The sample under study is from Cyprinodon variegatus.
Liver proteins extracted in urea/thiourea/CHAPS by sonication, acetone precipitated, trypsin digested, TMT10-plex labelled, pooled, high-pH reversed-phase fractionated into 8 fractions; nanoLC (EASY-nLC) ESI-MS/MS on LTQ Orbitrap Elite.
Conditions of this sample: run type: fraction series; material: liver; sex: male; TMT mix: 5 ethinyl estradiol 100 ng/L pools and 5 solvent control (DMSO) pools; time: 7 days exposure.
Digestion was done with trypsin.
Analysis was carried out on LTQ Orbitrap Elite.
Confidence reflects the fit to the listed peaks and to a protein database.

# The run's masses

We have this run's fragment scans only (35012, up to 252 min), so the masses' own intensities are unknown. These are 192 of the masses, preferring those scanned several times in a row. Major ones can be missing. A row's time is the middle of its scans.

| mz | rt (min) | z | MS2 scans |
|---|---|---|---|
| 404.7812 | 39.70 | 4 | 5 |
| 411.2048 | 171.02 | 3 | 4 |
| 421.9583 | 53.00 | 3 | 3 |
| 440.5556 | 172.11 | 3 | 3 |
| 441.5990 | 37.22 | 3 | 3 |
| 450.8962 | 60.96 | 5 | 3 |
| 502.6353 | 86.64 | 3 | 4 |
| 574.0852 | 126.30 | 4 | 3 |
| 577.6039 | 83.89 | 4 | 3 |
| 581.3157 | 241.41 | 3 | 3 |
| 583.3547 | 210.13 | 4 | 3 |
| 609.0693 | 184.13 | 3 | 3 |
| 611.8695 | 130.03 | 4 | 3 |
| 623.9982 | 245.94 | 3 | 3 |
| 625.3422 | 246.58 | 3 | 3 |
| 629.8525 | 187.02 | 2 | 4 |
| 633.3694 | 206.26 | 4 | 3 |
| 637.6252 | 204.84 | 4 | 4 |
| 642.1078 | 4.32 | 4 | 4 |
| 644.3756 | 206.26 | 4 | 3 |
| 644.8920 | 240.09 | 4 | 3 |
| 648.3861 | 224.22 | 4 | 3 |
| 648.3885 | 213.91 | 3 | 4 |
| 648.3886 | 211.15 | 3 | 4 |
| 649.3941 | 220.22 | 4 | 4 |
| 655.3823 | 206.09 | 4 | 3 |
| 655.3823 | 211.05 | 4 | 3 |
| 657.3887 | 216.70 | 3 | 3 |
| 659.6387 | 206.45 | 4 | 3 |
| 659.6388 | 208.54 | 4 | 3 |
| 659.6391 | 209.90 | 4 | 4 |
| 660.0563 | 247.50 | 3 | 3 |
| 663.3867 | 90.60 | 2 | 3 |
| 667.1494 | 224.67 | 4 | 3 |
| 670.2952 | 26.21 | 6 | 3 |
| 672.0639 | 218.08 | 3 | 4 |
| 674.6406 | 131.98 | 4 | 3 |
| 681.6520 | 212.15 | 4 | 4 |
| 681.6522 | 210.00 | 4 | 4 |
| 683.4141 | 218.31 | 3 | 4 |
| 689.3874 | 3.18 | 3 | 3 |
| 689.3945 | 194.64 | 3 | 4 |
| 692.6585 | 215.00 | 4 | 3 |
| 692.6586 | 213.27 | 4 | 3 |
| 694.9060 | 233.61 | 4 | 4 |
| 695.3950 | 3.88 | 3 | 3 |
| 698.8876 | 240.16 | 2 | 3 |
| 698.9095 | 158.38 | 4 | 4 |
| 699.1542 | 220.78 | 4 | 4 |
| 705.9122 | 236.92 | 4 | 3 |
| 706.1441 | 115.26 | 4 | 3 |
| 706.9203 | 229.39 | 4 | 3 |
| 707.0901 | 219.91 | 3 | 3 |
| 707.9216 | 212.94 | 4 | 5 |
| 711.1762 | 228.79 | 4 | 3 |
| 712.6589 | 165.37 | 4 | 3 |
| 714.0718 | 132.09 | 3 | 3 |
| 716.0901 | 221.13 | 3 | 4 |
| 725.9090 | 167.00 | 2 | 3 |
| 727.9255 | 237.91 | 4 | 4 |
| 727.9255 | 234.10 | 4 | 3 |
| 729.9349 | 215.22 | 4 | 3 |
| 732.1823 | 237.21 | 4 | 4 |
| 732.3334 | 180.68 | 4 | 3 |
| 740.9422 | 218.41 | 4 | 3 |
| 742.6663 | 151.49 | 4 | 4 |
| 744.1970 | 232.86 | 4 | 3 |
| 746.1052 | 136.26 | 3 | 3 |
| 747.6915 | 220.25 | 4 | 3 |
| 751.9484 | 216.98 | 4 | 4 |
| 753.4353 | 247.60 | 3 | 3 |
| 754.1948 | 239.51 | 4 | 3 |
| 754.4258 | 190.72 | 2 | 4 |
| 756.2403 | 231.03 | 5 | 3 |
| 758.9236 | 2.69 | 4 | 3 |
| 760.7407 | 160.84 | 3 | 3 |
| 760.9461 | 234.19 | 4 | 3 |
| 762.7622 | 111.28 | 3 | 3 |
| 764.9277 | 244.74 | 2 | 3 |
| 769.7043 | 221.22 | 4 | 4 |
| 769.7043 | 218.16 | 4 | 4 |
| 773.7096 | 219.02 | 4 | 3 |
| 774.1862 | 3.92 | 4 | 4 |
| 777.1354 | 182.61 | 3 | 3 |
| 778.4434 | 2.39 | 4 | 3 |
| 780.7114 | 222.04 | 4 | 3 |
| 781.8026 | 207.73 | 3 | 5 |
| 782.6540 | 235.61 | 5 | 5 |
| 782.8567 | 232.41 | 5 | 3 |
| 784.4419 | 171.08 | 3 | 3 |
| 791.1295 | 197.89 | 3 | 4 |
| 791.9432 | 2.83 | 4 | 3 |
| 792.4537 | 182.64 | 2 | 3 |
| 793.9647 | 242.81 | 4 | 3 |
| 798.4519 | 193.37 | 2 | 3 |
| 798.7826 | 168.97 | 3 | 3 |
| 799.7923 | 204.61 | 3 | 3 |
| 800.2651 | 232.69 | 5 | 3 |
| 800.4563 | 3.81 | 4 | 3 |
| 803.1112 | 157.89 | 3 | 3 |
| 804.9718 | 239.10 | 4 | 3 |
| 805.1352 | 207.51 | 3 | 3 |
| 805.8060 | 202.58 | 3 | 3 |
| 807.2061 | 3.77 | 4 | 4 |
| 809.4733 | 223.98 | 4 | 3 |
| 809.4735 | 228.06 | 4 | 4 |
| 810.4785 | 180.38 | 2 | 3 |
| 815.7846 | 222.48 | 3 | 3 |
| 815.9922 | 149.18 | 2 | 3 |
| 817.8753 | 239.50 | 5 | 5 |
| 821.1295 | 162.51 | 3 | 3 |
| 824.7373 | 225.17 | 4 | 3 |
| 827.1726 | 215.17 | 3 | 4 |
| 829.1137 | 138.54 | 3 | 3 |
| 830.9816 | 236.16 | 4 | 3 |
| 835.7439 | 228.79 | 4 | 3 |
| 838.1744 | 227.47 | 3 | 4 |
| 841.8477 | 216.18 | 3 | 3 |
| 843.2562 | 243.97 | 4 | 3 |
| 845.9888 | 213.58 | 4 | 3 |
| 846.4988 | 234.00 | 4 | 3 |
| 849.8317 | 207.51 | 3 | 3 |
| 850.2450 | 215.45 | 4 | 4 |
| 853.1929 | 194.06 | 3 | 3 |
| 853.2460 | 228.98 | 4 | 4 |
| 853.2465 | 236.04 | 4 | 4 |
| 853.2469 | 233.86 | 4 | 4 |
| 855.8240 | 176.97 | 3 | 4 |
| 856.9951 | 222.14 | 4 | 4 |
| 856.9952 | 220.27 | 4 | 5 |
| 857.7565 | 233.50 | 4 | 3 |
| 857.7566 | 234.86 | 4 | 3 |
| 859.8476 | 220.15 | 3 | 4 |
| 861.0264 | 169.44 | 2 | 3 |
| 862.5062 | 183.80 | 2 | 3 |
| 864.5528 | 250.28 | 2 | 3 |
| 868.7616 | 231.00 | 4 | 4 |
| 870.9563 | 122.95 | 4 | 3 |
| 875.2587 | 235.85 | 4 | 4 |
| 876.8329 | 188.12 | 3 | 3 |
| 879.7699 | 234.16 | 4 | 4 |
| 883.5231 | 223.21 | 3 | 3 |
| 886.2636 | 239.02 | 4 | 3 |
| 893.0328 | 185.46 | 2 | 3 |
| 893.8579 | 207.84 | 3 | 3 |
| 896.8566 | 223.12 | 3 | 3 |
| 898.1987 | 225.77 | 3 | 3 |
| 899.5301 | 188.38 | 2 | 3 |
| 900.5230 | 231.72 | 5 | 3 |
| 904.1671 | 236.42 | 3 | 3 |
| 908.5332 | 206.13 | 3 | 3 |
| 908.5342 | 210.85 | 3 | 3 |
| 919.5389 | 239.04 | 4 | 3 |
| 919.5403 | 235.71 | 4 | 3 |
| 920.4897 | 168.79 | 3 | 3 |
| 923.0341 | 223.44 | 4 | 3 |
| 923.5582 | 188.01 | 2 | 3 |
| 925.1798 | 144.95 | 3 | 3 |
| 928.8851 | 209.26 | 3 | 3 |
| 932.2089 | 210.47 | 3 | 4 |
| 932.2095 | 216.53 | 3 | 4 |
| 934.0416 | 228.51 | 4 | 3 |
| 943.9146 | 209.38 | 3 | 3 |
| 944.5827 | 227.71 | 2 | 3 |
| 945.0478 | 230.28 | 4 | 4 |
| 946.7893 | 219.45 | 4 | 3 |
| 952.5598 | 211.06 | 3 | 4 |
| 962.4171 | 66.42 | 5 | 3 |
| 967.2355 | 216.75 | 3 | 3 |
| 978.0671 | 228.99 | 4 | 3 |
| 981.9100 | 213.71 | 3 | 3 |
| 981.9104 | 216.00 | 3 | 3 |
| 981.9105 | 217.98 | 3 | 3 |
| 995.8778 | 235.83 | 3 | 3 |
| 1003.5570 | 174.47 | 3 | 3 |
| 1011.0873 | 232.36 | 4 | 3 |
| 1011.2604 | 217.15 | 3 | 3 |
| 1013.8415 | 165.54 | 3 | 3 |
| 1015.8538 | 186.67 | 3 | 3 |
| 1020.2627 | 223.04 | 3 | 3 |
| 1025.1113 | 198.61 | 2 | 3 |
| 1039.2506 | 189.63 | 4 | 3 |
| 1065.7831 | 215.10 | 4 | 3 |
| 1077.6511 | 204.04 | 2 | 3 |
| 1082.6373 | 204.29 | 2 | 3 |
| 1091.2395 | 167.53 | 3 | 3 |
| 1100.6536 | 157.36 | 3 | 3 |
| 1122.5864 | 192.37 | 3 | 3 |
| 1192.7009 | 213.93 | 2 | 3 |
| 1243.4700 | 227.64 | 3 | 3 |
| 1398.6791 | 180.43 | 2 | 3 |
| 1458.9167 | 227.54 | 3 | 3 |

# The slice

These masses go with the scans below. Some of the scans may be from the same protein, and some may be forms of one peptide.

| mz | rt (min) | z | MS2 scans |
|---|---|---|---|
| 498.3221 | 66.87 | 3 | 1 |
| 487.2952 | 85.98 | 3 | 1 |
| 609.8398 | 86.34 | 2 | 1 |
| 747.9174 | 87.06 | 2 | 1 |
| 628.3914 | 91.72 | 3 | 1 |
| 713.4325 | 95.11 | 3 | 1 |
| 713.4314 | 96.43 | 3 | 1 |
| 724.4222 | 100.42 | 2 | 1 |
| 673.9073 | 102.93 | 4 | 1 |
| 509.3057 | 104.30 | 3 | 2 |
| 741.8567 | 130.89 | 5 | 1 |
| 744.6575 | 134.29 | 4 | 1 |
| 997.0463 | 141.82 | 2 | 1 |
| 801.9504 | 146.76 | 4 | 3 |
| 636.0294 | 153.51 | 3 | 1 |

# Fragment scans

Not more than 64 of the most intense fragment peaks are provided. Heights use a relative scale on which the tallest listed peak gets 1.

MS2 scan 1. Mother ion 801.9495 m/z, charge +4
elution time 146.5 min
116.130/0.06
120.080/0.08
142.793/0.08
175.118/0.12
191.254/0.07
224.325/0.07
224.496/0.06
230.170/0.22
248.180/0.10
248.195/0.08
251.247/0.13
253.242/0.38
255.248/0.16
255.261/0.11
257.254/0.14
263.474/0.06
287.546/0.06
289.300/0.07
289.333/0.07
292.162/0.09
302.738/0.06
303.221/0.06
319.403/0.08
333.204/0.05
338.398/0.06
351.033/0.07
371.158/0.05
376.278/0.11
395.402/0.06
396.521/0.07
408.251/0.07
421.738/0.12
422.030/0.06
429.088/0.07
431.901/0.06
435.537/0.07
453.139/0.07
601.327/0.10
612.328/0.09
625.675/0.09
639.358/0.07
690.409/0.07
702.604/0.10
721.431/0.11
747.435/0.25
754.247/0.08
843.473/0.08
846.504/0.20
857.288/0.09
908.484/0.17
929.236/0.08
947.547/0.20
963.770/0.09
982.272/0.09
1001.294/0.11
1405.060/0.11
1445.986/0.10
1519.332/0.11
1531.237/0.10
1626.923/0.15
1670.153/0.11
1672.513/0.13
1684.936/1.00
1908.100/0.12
Peak labels: 175.118 = y1 +R | 690.409 = y6 | 747.435 = y7 +G | 846.504 = y8 +V | 947.547 = y9 +T | 601.327 = b3 +(+229.16)-FSH | 421.738 = b5^2+ +IQ | 721.431 = b8^2+ +ELK(+229.16) | 1684.936 = b11 +GGE | 908.484 = b12^2+ +M | 292.162 = b3-H2O^2+ | 120.080 = F immonium | 230.170 = intact tag
Proposed sequence: (+229.16)-FSHIQELK(+229.16)GGEMVETLTVGSTTLIR (0.90)
Protein: Fatty acid-binding protein, liver-type (A0A3Q2GN34)

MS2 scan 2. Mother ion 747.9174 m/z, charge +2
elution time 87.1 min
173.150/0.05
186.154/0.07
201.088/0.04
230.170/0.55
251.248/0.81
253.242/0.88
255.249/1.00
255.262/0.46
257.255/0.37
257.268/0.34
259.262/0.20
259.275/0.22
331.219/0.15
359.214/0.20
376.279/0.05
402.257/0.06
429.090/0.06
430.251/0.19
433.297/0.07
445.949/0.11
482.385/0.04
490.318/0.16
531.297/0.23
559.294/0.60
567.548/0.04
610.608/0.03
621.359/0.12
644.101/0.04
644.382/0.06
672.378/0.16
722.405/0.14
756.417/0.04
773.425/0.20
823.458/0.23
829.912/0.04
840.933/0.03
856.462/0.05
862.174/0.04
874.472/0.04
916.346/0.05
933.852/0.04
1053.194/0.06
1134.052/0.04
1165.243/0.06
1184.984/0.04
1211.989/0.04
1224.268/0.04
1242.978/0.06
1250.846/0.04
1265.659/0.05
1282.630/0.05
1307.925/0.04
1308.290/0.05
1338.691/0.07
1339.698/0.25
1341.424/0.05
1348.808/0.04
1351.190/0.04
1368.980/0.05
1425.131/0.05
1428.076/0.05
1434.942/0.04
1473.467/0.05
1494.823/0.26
Peak labels: 376.279 = y1 +K(+229.16) | 433.297 = y2 +G | 490.318 = y3 +G | 621.359 = y4 +M | 722.405 = y5 +T | 823.458 = y6 +T | 359.214 = b1 +(+229.16)-E | 430.251 = b2 +A | 559.294 = b3 +E | 672.378 = b4 +I | 773.425 = b5 +T | 874.472 = b6 +T | 856.462 = b6-H2O | 331.219 = a1 | 402.257 = a2 | 531.297 = a3 | 644.382 = a4 | 1494.823 = precursor | 230.170 = intact tag
Proposed sequence: (+229.16)-EAEITTMGGK(+229.16) (0.99)
Protein: Fatty acid-binding protein, liver-type (A0A3Q2GN34)

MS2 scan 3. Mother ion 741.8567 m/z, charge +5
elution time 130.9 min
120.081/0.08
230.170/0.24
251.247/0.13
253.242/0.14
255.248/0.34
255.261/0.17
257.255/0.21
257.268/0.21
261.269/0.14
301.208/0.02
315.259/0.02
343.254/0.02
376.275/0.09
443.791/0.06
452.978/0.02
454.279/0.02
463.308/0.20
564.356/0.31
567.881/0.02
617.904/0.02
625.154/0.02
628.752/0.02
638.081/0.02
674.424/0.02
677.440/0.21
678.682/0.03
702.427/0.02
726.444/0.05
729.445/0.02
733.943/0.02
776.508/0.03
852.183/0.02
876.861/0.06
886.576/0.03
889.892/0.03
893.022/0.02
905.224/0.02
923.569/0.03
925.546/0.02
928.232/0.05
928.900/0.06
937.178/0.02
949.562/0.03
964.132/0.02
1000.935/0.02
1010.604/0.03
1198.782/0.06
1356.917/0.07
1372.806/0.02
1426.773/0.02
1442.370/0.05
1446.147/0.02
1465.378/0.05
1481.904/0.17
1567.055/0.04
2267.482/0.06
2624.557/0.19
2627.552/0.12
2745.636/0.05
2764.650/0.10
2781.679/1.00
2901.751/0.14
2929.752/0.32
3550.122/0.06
Peak labels: 376.275 = y1 +K(+229.16) | 463.308 = y2 +S | 564.356 = y3 +T | 677.440 = y4 +I | 776.508 = y5 +V | 923.569 = y6 +F | 343.254 = b1 +(+229.16)-I | 886.576 = b4 +AK(+229.16)D | 443.791 = b4^2+ | 1356.917 = b6 +IK(+229.16) | 452.978 = b6^3+ | 1567.055 = b8 +PI | 2267.482 = b12 | 889.892 = b16^3+ | 928.232 = b17^3+ +D | 2929.752 = b18 +F | 1465.378 = b18^2+ | 315.259 = a1 | 2901.751 = a18 | 120.081 = F immonium | 230.170 = intact tag
Proposed sequence: (+229.16)-IAK(+229.16)DIK(+229.16)PITEIK(+229.16)QTGNDFVITSK(+229.16) (0.99)
Protein: Fatty acid-binding protein, liver-type (A0A3Q2GN34)

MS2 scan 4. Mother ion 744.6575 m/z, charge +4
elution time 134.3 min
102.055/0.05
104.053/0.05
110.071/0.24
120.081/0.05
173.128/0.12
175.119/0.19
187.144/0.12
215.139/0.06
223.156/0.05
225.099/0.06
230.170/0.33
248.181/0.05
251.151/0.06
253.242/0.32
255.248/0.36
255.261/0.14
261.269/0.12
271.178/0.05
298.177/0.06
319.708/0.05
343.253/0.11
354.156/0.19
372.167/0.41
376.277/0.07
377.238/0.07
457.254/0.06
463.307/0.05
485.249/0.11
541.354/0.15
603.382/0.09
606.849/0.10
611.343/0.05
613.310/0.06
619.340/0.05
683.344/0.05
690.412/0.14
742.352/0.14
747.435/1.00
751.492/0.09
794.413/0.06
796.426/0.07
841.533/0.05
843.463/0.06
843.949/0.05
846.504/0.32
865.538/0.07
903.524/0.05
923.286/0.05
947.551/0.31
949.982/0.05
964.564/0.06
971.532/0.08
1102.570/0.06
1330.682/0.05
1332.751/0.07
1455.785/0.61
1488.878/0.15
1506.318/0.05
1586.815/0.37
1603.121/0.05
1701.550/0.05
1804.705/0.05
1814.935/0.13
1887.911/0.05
Compared with scan 1, the neutral mass is about 229.17 Da lighter. The peaks in common include that scan's y1, y6, y7, y8 and y9. Shifted by that mass, divided by the ion's charge: scan 1's b3 to 372.167, b8^2+ to 606.849, b11 to 1455.785.
Peak labels: 175.119 = y1 +R | 603.382 = y5 | 690.412 = y6 +S | 747.435 = y7 +G | 846.504 = y8 +V | 947.551 = y9 +T | 372.167 = b3 +FSH | 485.249 = b4 +I | 613.310 = b5 +Q | 742.352 = b6 +E | 606.849 = b8^2+ +LK(+229.16) | 1455.785 = b11 +GGE | 1586.815 = b12 +M | 1814.935 = b14 +VE | 271.178 = y2-NH3 | 354.156 = b3-H2O | 949.982 = b15-NH3^2+ | 457.254 = a4 | 187.144 = int. TL-CO | 215.139 = int. TL | 223.156 = int. HI-CO | 225.099 = int. SH | 251.151 = int. HI | 102.055 = E immonium | 104.053 = M immonium | 110.071 = H immonium | 120.081 = F immonium | 230.170 = intact tag
Proposed sequence: FSHIQELK(+229.16)GGEMVETLTVGSTTLIR (0.99)
Protein: Fatty acid-binding protein, liver-type (A0A3Q2GN34)

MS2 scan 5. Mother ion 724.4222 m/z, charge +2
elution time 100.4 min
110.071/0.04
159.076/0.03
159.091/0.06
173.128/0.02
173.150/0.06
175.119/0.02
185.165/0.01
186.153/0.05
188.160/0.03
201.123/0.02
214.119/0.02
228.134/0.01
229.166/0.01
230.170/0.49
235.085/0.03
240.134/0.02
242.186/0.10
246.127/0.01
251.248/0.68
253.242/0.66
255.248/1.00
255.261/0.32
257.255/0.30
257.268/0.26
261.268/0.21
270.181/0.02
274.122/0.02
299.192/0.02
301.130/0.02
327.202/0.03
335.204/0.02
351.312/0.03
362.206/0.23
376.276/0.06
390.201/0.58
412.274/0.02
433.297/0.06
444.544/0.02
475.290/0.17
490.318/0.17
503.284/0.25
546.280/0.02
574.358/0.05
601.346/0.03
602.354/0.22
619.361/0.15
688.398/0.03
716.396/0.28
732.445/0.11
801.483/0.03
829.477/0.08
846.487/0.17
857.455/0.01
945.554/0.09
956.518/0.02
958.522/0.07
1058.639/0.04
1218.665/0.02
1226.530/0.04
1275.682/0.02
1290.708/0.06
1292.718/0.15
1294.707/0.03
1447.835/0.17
Peak labels: 376.276 = y1 +K(+229.16) | 433.297 = y2 +G | 490.318 = y3 +G | 619.361 = y4 +E | 732.445 = y5 +L | 846.487 = y6 +N | 945.554 = y7 +V | 1058.639 = y8 +I | 390.201 = b1 +(+229.16)-C(+57.02) | 503.284 = b2 +I | 602.354 = b3 +V | 716.396 = b4 +N | 829.477 = b5 +L | 958.522 = b6 +E | 601.346 = y4-H2O | 362.206 = a1 | 475.290 = a2 | 574.358 = a3 | 688.398 = a4 | 801.483 = a5 | 1447.835 = precursor | 327.202 = int. IVN | 230.170 = intact tag
Proposed sequence: (+229.16)-C(+57.02)IVNLEGGK(+229.16) (0.99)
Protein: Fatty acid-binding protein, liver-type (A0A3Q2GN34)

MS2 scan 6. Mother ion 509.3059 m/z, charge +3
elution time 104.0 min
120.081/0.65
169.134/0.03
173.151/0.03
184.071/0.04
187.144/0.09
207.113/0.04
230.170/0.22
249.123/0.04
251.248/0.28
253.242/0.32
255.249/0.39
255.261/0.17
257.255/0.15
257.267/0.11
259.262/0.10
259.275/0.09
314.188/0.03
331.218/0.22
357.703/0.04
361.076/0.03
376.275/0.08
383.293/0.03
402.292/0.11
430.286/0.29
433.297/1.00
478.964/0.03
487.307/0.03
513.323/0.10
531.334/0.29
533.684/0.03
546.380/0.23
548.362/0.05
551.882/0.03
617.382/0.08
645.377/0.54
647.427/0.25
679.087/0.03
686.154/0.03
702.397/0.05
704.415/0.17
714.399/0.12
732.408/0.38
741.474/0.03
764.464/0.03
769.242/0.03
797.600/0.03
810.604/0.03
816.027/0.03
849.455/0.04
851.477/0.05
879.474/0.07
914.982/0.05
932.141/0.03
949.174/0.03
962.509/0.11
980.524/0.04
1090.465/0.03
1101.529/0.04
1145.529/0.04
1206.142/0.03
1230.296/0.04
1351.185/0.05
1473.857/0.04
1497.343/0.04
Peak labels: 376.275 = y1 +K(+229.16) | 433.297 = y2 +G | 546.380 = y3 +I | 647.427 = y4 +T | 331.218 = b1 +(+229.16)-T | 430.286 = b2 +V | 531.334 = b3 +T | 645.377 = b4 +N | 732.408 = b5 +S | 879.474 = b6 +F | 980.524 = b7 +T | 513.323 = b3-H2O | 714.399 = b5-H2O | 962.509 = b7-H2O | 402.292 = a2 | 617.382 = a4 | 704.415 = a5 | 851.477 = a6 | 249.123 = int. FT | 120.081 = F immonium | 230.170 = intact tag
Proposed sequence: (+229.16)-TVTNSFTIGK(+229.16) (0.99)
Protein: Fatty acid-binding protein, liver-type (A0A3Q2GN34)

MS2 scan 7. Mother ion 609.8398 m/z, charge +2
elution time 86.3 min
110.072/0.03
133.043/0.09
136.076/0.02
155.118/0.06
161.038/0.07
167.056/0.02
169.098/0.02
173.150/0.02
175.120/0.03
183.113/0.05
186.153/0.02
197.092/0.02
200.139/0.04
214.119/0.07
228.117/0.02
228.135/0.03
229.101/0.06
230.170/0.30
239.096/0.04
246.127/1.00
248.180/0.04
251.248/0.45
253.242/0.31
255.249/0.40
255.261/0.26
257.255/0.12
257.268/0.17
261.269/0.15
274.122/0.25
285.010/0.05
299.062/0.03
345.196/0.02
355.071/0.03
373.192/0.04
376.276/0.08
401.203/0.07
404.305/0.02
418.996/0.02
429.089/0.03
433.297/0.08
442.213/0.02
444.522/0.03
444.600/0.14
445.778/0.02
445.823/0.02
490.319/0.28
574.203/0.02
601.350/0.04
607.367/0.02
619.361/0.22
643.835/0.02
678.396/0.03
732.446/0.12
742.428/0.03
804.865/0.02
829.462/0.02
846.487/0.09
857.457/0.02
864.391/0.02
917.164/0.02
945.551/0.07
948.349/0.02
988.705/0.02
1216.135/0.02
Against scan 5, the neutral mass is about 229.16 Da lighter. The peaks in common include that scan's y1, y2, y3, y4, y5, y6 and y7. Shifted by that mass: scan 5's b2 to 274.122, b3 to 373.192.
Peak labels: 376.276 = y1 +K(+229.16) | 433.297 = y2 +G | 490.319 = y3 +G | 619.361 = y4 +E | 732.446 = y5 +L | 846.487 = y6 +N | 945.551 = y7 +V | 274.122 = b2 +C(+57.02)I | 373.192 = b3 +V | 601.350 = y4-H2O | 829.462 = y6-NH3 | 133.043 = a1 | 246.127 = a2 | 345.196 = a3 | 200.139 = int. NL-CO | 214.119 = int. VN | 228.135 = int. NL | 230.170 = intact tag
Proposed sequence: C(+57.02)IVNLEGGK(+229.16) (0.99)
Protein: Fatty acid-binding protein, liver-type (A0A3Q2GN34)

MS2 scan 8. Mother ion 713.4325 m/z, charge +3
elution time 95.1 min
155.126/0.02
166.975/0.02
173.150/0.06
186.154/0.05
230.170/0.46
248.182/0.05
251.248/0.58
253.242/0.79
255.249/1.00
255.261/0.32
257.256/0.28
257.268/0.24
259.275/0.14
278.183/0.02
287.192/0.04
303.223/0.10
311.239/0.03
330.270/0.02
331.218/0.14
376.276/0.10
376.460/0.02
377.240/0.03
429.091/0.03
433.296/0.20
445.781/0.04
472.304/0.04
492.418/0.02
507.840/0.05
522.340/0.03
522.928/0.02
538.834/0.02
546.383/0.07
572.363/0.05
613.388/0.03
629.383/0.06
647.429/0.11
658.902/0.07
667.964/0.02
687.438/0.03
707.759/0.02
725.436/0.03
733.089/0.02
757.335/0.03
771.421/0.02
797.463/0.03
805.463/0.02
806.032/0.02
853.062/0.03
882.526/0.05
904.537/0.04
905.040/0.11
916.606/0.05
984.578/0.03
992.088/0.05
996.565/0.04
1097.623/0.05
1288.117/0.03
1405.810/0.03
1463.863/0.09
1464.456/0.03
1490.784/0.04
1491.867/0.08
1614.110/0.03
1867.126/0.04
Relative to scan 6, this peptide measures about 612.38 Da heavier. The peaks in common include scan 6's b1, y1, y2, y3 and y4. Shifted by that mass: that scan's b6 to 1491.867 (b10 here).
Peak labels: 376.276 = y1 +K(+229.16) | 433.296 = y2 +G | 546.383 = y3 +I | 647.429 = y4 +T | 904.537 = y13^2+ | 331.218 = b1 +(+229.16)-T | 472.304 = b5^2+ | 572.363 = b7^2+ +VT | 629.383 = b8^2+ +N | 1491.867 = b10 +SF | 303.223 = a1 | 1463.863 = a10 | 707.759 = precursor-NH3^3+ | 230.170 = intact tag
Proposed sequence: (+229.16)-TPGK(+229.16)TVTNSFTIGK(+229.16) (0.99)
Protein: Fatty acid-binding protein, liver-type (A0A3Q2GN34)

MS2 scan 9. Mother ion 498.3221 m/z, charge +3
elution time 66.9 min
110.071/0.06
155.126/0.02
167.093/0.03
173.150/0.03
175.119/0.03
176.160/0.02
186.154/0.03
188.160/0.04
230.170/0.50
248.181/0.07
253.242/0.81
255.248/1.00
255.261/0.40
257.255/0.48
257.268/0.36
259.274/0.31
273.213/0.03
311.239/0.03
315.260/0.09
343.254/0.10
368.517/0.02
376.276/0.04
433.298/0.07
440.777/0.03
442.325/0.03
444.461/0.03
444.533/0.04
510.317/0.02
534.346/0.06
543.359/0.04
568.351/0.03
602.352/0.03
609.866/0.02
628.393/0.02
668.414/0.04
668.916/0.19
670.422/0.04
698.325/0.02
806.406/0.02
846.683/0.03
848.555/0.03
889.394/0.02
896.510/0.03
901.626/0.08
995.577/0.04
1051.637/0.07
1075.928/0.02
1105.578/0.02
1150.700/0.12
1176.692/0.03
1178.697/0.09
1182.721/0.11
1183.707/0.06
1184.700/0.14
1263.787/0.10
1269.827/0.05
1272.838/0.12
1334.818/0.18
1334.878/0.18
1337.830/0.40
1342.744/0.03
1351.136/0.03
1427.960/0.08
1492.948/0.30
Peak labels: 376.276 = y1 +K(+229.16) | 433.298 = y2 +G | 534.346 = y3 +T | 1051.637 = y5 +C(+57.02)K(+229.16) | 1150.700 = y6 +V | 343.254 = b1 +(+229.16)-L | 442.325 = b2 +V | 602.352 = b3 +C(+57.02) | 315.260 = a1 | 1492.948 = precursor | 230.170 = intact tag
Proposed sequence: (+229.16)-LVC(+57.02)K(+229.16)TGK(+229.16) (0.85)
Protein: Fatty acid-binding protein, liver-type (A0A3Q2GN34)

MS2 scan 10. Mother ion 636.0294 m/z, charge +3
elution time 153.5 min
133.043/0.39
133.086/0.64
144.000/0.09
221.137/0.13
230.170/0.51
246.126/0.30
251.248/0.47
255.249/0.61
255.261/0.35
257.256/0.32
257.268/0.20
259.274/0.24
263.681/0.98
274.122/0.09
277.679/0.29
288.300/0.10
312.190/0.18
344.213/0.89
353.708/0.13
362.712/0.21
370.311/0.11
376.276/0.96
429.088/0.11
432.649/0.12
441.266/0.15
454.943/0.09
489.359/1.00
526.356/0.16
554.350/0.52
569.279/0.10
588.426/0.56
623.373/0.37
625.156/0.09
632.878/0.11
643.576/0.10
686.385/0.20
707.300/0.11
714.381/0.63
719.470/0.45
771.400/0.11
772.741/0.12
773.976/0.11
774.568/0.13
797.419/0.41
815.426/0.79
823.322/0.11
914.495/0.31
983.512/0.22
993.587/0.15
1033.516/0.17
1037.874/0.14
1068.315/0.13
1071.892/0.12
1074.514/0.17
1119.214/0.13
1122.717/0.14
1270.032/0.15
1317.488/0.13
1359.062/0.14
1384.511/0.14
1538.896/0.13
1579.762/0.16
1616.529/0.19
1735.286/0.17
Peak labels: 376.276 = y1 +K(+229.16) | 489.359 = y2 +I | 588.426 = y3 +V | 719.470 = y4 +M | 344.213 = b1 +(+229.16)-N | 441.266 = b2 +P | 554.350 = b3 +I | 714.381 = b4 +C(+57.02) | 815.426 = b5 +T | 914.495 = b6 +V | 797.419 = b5-H2O | 526.356 = a3 | 686.385 = a4 | 133.043 = C(cam) immonium | 230.170 = intact tag
Proposed sequence: (+229.16)-NPIC(+57.02)TVC(+57.02)LMVIK(+229.16) (0.99)
Protein: Surfactant protein Bb (A0A3Q2EJG6)

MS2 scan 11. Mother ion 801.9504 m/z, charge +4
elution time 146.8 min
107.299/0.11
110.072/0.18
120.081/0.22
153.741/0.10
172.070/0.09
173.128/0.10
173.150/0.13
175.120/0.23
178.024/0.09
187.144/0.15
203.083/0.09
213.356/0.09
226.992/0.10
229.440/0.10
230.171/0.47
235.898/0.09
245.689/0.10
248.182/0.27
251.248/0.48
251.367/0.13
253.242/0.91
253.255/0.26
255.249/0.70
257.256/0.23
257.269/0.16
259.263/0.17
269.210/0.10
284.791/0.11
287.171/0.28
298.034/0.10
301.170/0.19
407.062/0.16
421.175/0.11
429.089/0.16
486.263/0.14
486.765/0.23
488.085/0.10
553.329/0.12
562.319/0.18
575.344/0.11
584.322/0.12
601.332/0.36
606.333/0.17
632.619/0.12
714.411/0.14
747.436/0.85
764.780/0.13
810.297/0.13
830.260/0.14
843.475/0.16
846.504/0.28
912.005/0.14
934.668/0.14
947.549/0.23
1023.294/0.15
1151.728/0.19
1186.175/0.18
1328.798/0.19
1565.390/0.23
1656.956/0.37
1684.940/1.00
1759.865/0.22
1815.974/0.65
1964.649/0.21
Same precursor as scan 1 and at about the same time. Shared peaks include scan 1's b3, b11, y1, y7, y8 and y9.
Peak labels: 175.120 = y1 +R | 747.436 = y7 | 846.504 = y8 +V | 947.549 = y9 +T | 601.332 = b3 +(+229.16)-FSH | 301.170 = b3^2+ | 714.411 = b4 +I | 486.263 = b6^2+ +QE | 1684.940 = b11 | 562.319 = b11^3+ | 1815.974 = b12 +M | 1656.956 = a11 | 110.072 = H immonium | 120.081 = F immonium | 230.171 = intact tag
Proposed sequence: (+229.16)-FSHIQELK(+229.16)GGEMVETLTVGSTTLIR (0.90)
Protein: Fatty acid-binding protein, liver-type (A0A3Q2GN34)

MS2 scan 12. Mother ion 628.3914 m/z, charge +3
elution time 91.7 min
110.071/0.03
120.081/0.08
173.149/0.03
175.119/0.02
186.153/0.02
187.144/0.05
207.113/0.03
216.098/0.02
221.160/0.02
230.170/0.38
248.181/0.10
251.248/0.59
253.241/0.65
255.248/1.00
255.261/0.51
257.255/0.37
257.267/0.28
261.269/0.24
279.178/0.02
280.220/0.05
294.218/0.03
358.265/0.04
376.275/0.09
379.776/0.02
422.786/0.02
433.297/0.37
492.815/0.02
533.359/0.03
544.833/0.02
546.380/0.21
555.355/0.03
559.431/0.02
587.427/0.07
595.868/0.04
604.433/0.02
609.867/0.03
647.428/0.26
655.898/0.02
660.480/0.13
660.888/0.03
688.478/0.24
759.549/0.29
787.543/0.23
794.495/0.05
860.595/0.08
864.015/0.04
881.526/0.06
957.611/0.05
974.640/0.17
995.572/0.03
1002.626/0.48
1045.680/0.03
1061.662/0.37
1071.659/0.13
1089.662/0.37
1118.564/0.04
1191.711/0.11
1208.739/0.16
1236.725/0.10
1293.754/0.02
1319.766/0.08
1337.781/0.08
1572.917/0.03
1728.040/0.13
Relative to scan 8, this peptide measures about 255.12 Da lighter. Recurring here: that scan's y1, y2, y3 and y4. Moved by the same mass: that scan's b10 to 1236.725 (b7 here).
Peak labels: 376.275 = y1 +K(+229.16) | 433.297 = y2 +G | 546.380 = y3 +I | 647.428 = y4 +T | 794.495 = y5 +F | 881.526 = y6 +S | 995.572 = y7 +N | 587.427 = b1 +(+229.16)-K(+229.16) | 294.218 = b1^2+ | 688.478 = b2 +T | 787.543 = b3 +V | 1002.626 = b5 +TN | 1089.662 = b6 +S | 1236.725 = b7 +F | 1337.781 = b8 +T | 358.265 = y1-H2O | 492.815 = b5-H2O^2+ | 1071.659 = b6-H2O | 609.867 = b7-H2O^2+ | 1319.766 = b8-H2O | 559.431 = a1 | 660.480 = a2 | 759.549 = a3 | 974.640 = a5 | 1208.739 = a7 | 120.081 = F immonium | 230.170 = intact tag
Proposed sequence: (+229.16)-K(+229.16)TVTNSFTIGK(+229.16) (0.99)
Protein: Fatty acid-binding protein, liver-type (A0A3Q2GN34)

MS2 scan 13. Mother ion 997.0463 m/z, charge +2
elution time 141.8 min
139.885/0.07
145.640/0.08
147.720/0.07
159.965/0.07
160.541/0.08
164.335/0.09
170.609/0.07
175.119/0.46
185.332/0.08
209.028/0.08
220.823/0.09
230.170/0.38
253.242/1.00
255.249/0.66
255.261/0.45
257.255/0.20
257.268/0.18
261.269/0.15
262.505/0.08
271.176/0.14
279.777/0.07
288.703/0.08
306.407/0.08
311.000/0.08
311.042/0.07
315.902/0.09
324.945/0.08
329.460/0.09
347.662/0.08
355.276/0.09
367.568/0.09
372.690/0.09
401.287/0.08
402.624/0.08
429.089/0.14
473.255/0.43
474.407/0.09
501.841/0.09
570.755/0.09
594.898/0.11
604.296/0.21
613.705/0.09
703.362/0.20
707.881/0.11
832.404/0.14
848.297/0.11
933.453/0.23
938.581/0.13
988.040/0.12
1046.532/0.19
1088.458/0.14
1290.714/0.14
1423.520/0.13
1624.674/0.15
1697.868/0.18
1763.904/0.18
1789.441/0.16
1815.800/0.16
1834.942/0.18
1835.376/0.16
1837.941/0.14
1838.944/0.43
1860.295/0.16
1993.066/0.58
Compared with scan 4, the neutral mass is about 982.52 Da lighter. Shared peaks include scan 4's y1. Shifted by that mass: scan 4's b11 to 473.255 (b3 here), b12 to 604.296 (b4 here), b14 to 832.404 (b6 here).
Peak labels: 175.119 = y1 +R | 401.287 = y3 +LI | 1290.714 = y12 | 473.255 = b3 +(+229.16)-GGE | 604.296 = b4 +M | 703.362 = b5 +V | 832.404 = b6 +E | 933.453 = b7 +T | 1046.532 = b8 +L | 271.176 = y2-NH3 | 988.040 = precursor-H2O^2+ | 230.170 = intact tag
Proposed sequence: (+229.16)-GGEMVETLTVGSTTLIR (0.99)
Protein: Fatty acid-binding protein, liver-type (A0A3Q2GN34)

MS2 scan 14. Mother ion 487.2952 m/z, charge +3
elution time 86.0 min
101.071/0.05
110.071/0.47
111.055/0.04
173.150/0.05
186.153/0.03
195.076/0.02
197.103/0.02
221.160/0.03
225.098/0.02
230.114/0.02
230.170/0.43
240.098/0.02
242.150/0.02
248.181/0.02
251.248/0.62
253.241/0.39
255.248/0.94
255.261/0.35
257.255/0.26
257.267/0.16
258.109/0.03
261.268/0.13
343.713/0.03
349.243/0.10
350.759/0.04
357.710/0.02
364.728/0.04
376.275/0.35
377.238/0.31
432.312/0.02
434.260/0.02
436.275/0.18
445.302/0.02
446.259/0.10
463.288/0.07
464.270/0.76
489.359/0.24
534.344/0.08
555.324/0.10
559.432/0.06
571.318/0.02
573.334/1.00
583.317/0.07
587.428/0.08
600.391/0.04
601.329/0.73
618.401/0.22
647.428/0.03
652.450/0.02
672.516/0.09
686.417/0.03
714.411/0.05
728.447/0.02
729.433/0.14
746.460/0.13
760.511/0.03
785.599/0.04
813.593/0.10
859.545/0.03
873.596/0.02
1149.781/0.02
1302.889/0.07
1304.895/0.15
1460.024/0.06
Peak labels: 376.275 = y1 +K(+229.16) | 489.359 = y2 +L | 618.401 = y3 +E | 746.460 = y4 +Q | 859.545 = y5 +I | 377.238 = b1 +(+229.16)-F | 464.270 = b2 +S | 601.329 = b3 +H | 714.411 = b4 +I | 357.710 = b4^2+ | 600.391 = y3-H2O | 728.447 = y4-H2O | 729.433 = y4-NH3 | 364.728 = y4-H2O^2+ | 446.259 = b2-H2O | 583.317 = b3-H2O | 349.243 = a1 | 436.275 = a2 | 573.334 = a3 | 686.417 = a4 | 197.103 = int. SH-CO | 225.098 = int. SH | 230.114 = int. QE-CO | 240.098 = int. QE-H2O | 242.150 = int. IQ | 258.109 = int. QE | 101.071 = Q immonium | 110.071 = H immonium | 230.170 = intact tag
Proposed sequence: (+229.16)-FSHIQELK(+229.16) (0.99)
Protein: Fatty acid-binding protein, liver-type (A0A3Q2GN34)
Likely also present: (+229.16)-K(+229.16)ILIGTK(+229.16), charge 3, m/z 487.35; its peaks: 534.344 = y3 | 647.428 = y4 | 760.511 = y5 | 813.593 = b3 | 873.596 = y6

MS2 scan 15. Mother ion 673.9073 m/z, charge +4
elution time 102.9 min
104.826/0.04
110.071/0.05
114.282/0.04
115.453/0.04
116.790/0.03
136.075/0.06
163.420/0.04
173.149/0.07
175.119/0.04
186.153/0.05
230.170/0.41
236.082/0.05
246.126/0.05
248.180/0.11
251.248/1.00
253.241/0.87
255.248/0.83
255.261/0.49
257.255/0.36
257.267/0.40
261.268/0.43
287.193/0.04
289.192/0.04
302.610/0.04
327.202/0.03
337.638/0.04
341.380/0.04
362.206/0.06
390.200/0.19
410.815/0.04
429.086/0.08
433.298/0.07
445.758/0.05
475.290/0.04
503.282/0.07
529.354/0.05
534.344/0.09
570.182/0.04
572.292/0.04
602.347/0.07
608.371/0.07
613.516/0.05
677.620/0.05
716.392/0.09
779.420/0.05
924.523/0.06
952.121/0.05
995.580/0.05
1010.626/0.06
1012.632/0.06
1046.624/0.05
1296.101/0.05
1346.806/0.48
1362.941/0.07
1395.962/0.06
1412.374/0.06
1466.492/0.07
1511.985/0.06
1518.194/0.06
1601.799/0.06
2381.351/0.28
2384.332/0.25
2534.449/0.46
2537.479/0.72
Relative to scan 5, this peptide measures about 1244.77 Da heavier. The peaks in common include that scan's b1, b2, b3, b4 and y2.
Peak labels: 433.298 = y2 +GK(+229.16) | 534.344 = y3 +T | 390.200 = b1 +(+229.16)-C(+57.02) | 503.282 = b2 +I | 602.347 = b3 +V | 716.392 = b4 +N | 362.206 = a1 | 475.290 = a2 | 1346.806 = precursor^2+ | 230.170 = intact tag
Proposed sequence: (+229.16)-C(+57.02)IVNLEGGK(+229.16)LVC(+57.02)K(+229.16)TGK(+229.16) (0.60)
Protein: Fatty acid-binding protein, liver-type (A0A3Q2GN34), if the peptide is right

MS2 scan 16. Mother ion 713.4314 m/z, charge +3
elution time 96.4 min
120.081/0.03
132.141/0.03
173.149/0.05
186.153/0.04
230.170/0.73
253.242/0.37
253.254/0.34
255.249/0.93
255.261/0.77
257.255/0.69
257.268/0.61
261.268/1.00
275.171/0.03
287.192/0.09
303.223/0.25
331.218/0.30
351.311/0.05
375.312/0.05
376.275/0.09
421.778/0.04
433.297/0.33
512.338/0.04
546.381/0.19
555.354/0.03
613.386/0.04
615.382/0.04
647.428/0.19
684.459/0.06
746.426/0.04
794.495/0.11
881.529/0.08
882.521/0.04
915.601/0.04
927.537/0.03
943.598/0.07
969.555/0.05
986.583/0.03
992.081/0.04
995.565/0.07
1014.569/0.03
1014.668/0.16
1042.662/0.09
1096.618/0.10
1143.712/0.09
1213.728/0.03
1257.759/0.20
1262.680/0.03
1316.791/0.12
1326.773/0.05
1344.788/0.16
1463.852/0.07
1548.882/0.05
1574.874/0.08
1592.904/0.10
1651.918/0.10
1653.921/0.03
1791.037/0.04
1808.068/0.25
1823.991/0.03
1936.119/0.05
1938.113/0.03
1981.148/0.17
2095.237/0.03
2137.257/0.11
The same precursor as scan 8. The peaks in common include that scan's b1, y1, y2, y3 and y4.
Peak labels: 376.275 = y1 +K(+229.16) | 433.297 = y2 +G | 546.381 = y3 +I | 647.428 = y4 +T | 794.495 = y5 +F | 881.529 = y6 +S | 995.565 = y7 +N | 1096.618 = y8 +T | 1808.068 = y13 | 331.218 = b1 +(+229.16)-T | 421.778 = b4^2+ +PGK(+229.16) | 943.598 = b5 +T | 1042.662 = b6 +V | 1143.712 = b7 +T | 1257.759 = b8 +N | 1344.788 = b9 +S | 746.426 = b10^2+ +F | 1592.904 = b11 +T | 1791.037 = y13-NH3 | 1326.773 = b9-H2O | 303.223 = a1 | 915.601 = a5 | 1014.668 = a6 | 1316.791 = a9 | 512.338 = int. PGK(+229.16) | 613.386 = int. PGK(+229.16)T | 120.081 = F immonium | 230.170 = intact tag
Proposed sequence: (+229.16)-TPGK(+229.16)TVTNSFTIGK(+229.16) (0.99)
Protein: Fatty acid-binding protein, liver-type (A0A3Q2GN34)

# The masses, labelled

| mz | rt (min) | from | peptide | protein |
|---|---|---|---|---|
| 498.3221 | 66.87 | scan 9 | (+229.16)-LVC(+57.02)K(+229.16)TGK(+229.16) | Fatty acid-binding protein, liver-type (A0A3Q2GN34) |
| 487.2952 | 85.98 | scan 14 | (+229.16)-FSHIQELK(+229.16) | Fatty acid-binding protein, liver-type (A0A3Q2GN34) |
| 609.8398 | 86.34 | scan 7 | C(+57.02)IVNLEGGK(+229.16) | Fatty acid-binding protein, liver-type (A0A3Q2GN34) |
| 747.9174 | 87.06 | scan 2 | (+229.16)-EAEITTMGGK(+229.16) | Fatty acid-binding protein, liver-type (A0A3Q2GN34) |
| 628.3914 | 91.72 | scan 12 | (+229.16)-K(+229.16)TVTNSFTIGK(+229.16) | Fatty acid-binding protein, liver-type (A0A3Q2GN34) |
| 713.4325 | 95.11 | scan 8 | (+229.16)-TPGK(+229.16)TVTNSFTIGK(+229.16) | Fatty acid-binding protein, liver-type (A0A3Q2GN34) |
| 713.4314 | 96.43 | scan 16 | (+229.16)-TPGK(+229.16)TVTNSFTIGK(+229.16) | Fatty acid-binding protein, liver-type (A0A3Q2GN34) |
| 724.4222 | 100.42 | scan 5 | (+229.16)-C(+57.02)IVNLEGGK(+229.16) | Fatty acid-binding protein, liver-type (A0A3Q2GN34) |
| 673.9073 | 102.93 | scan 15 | (+229.16)-C(+57.02)IVNLEGGK(+229.16)LVC(+57.02)K(+229.16)TGK(+229.16) (uncertain) | Fatty acid-binding protein, liver-type (A0A3Q2GN34), if the peptide is right |
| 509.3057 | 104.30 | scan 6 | (+229.16)-TVTNSFTIGK(+229.16) | Fatty acid-binding protein, liver-type (A0A3Q2GN34) |
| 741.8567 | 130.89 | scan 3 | (+229.16)-IAK(+229.16)DIK(+229.16)PITEIK(+229.16)QTGNDFVITSK(+229.16) | Fatty acid-binding protein, liver-type (A0A3Q2GN34) |
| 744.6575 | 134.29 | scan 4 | FSHIQELK(+229.16)GGEMVETLTVGSTTLIR | Fatty acid-binding protein, liver-type (A0A3Q2GN34) |
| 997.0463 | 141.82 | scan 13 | (+229.16)-GGEMVETLTVGSTTLIR | Fatty acid-binding protein, liver-type (A0A3Q2GN34) |
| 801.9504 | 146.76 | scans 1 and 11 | (+229.16)-FSHIQELK(+229.16)GGEMVETLTVGSTTLIR | Fatty acid-binding protein, liver-type (A0A3Q2GN34) |
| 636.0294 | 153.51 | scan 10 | (+229.16)-NPIC(+57.02)TVC(+57.02)LMVIK(+229.16) | Surfactant protein Bb (A0A3Q2EJG6) |

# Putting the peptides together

- Scans 1, 2, 3, 4, 5, 6, 7, 8, 9, 11, 12, 13, 14 and 16: 10 peptides of Fatty acid-binding protein, liver-type (A0A3Q2GN34). These scans cover residues 31-77 and 81-121 of its 126 residues. Scan 15 may belong here too.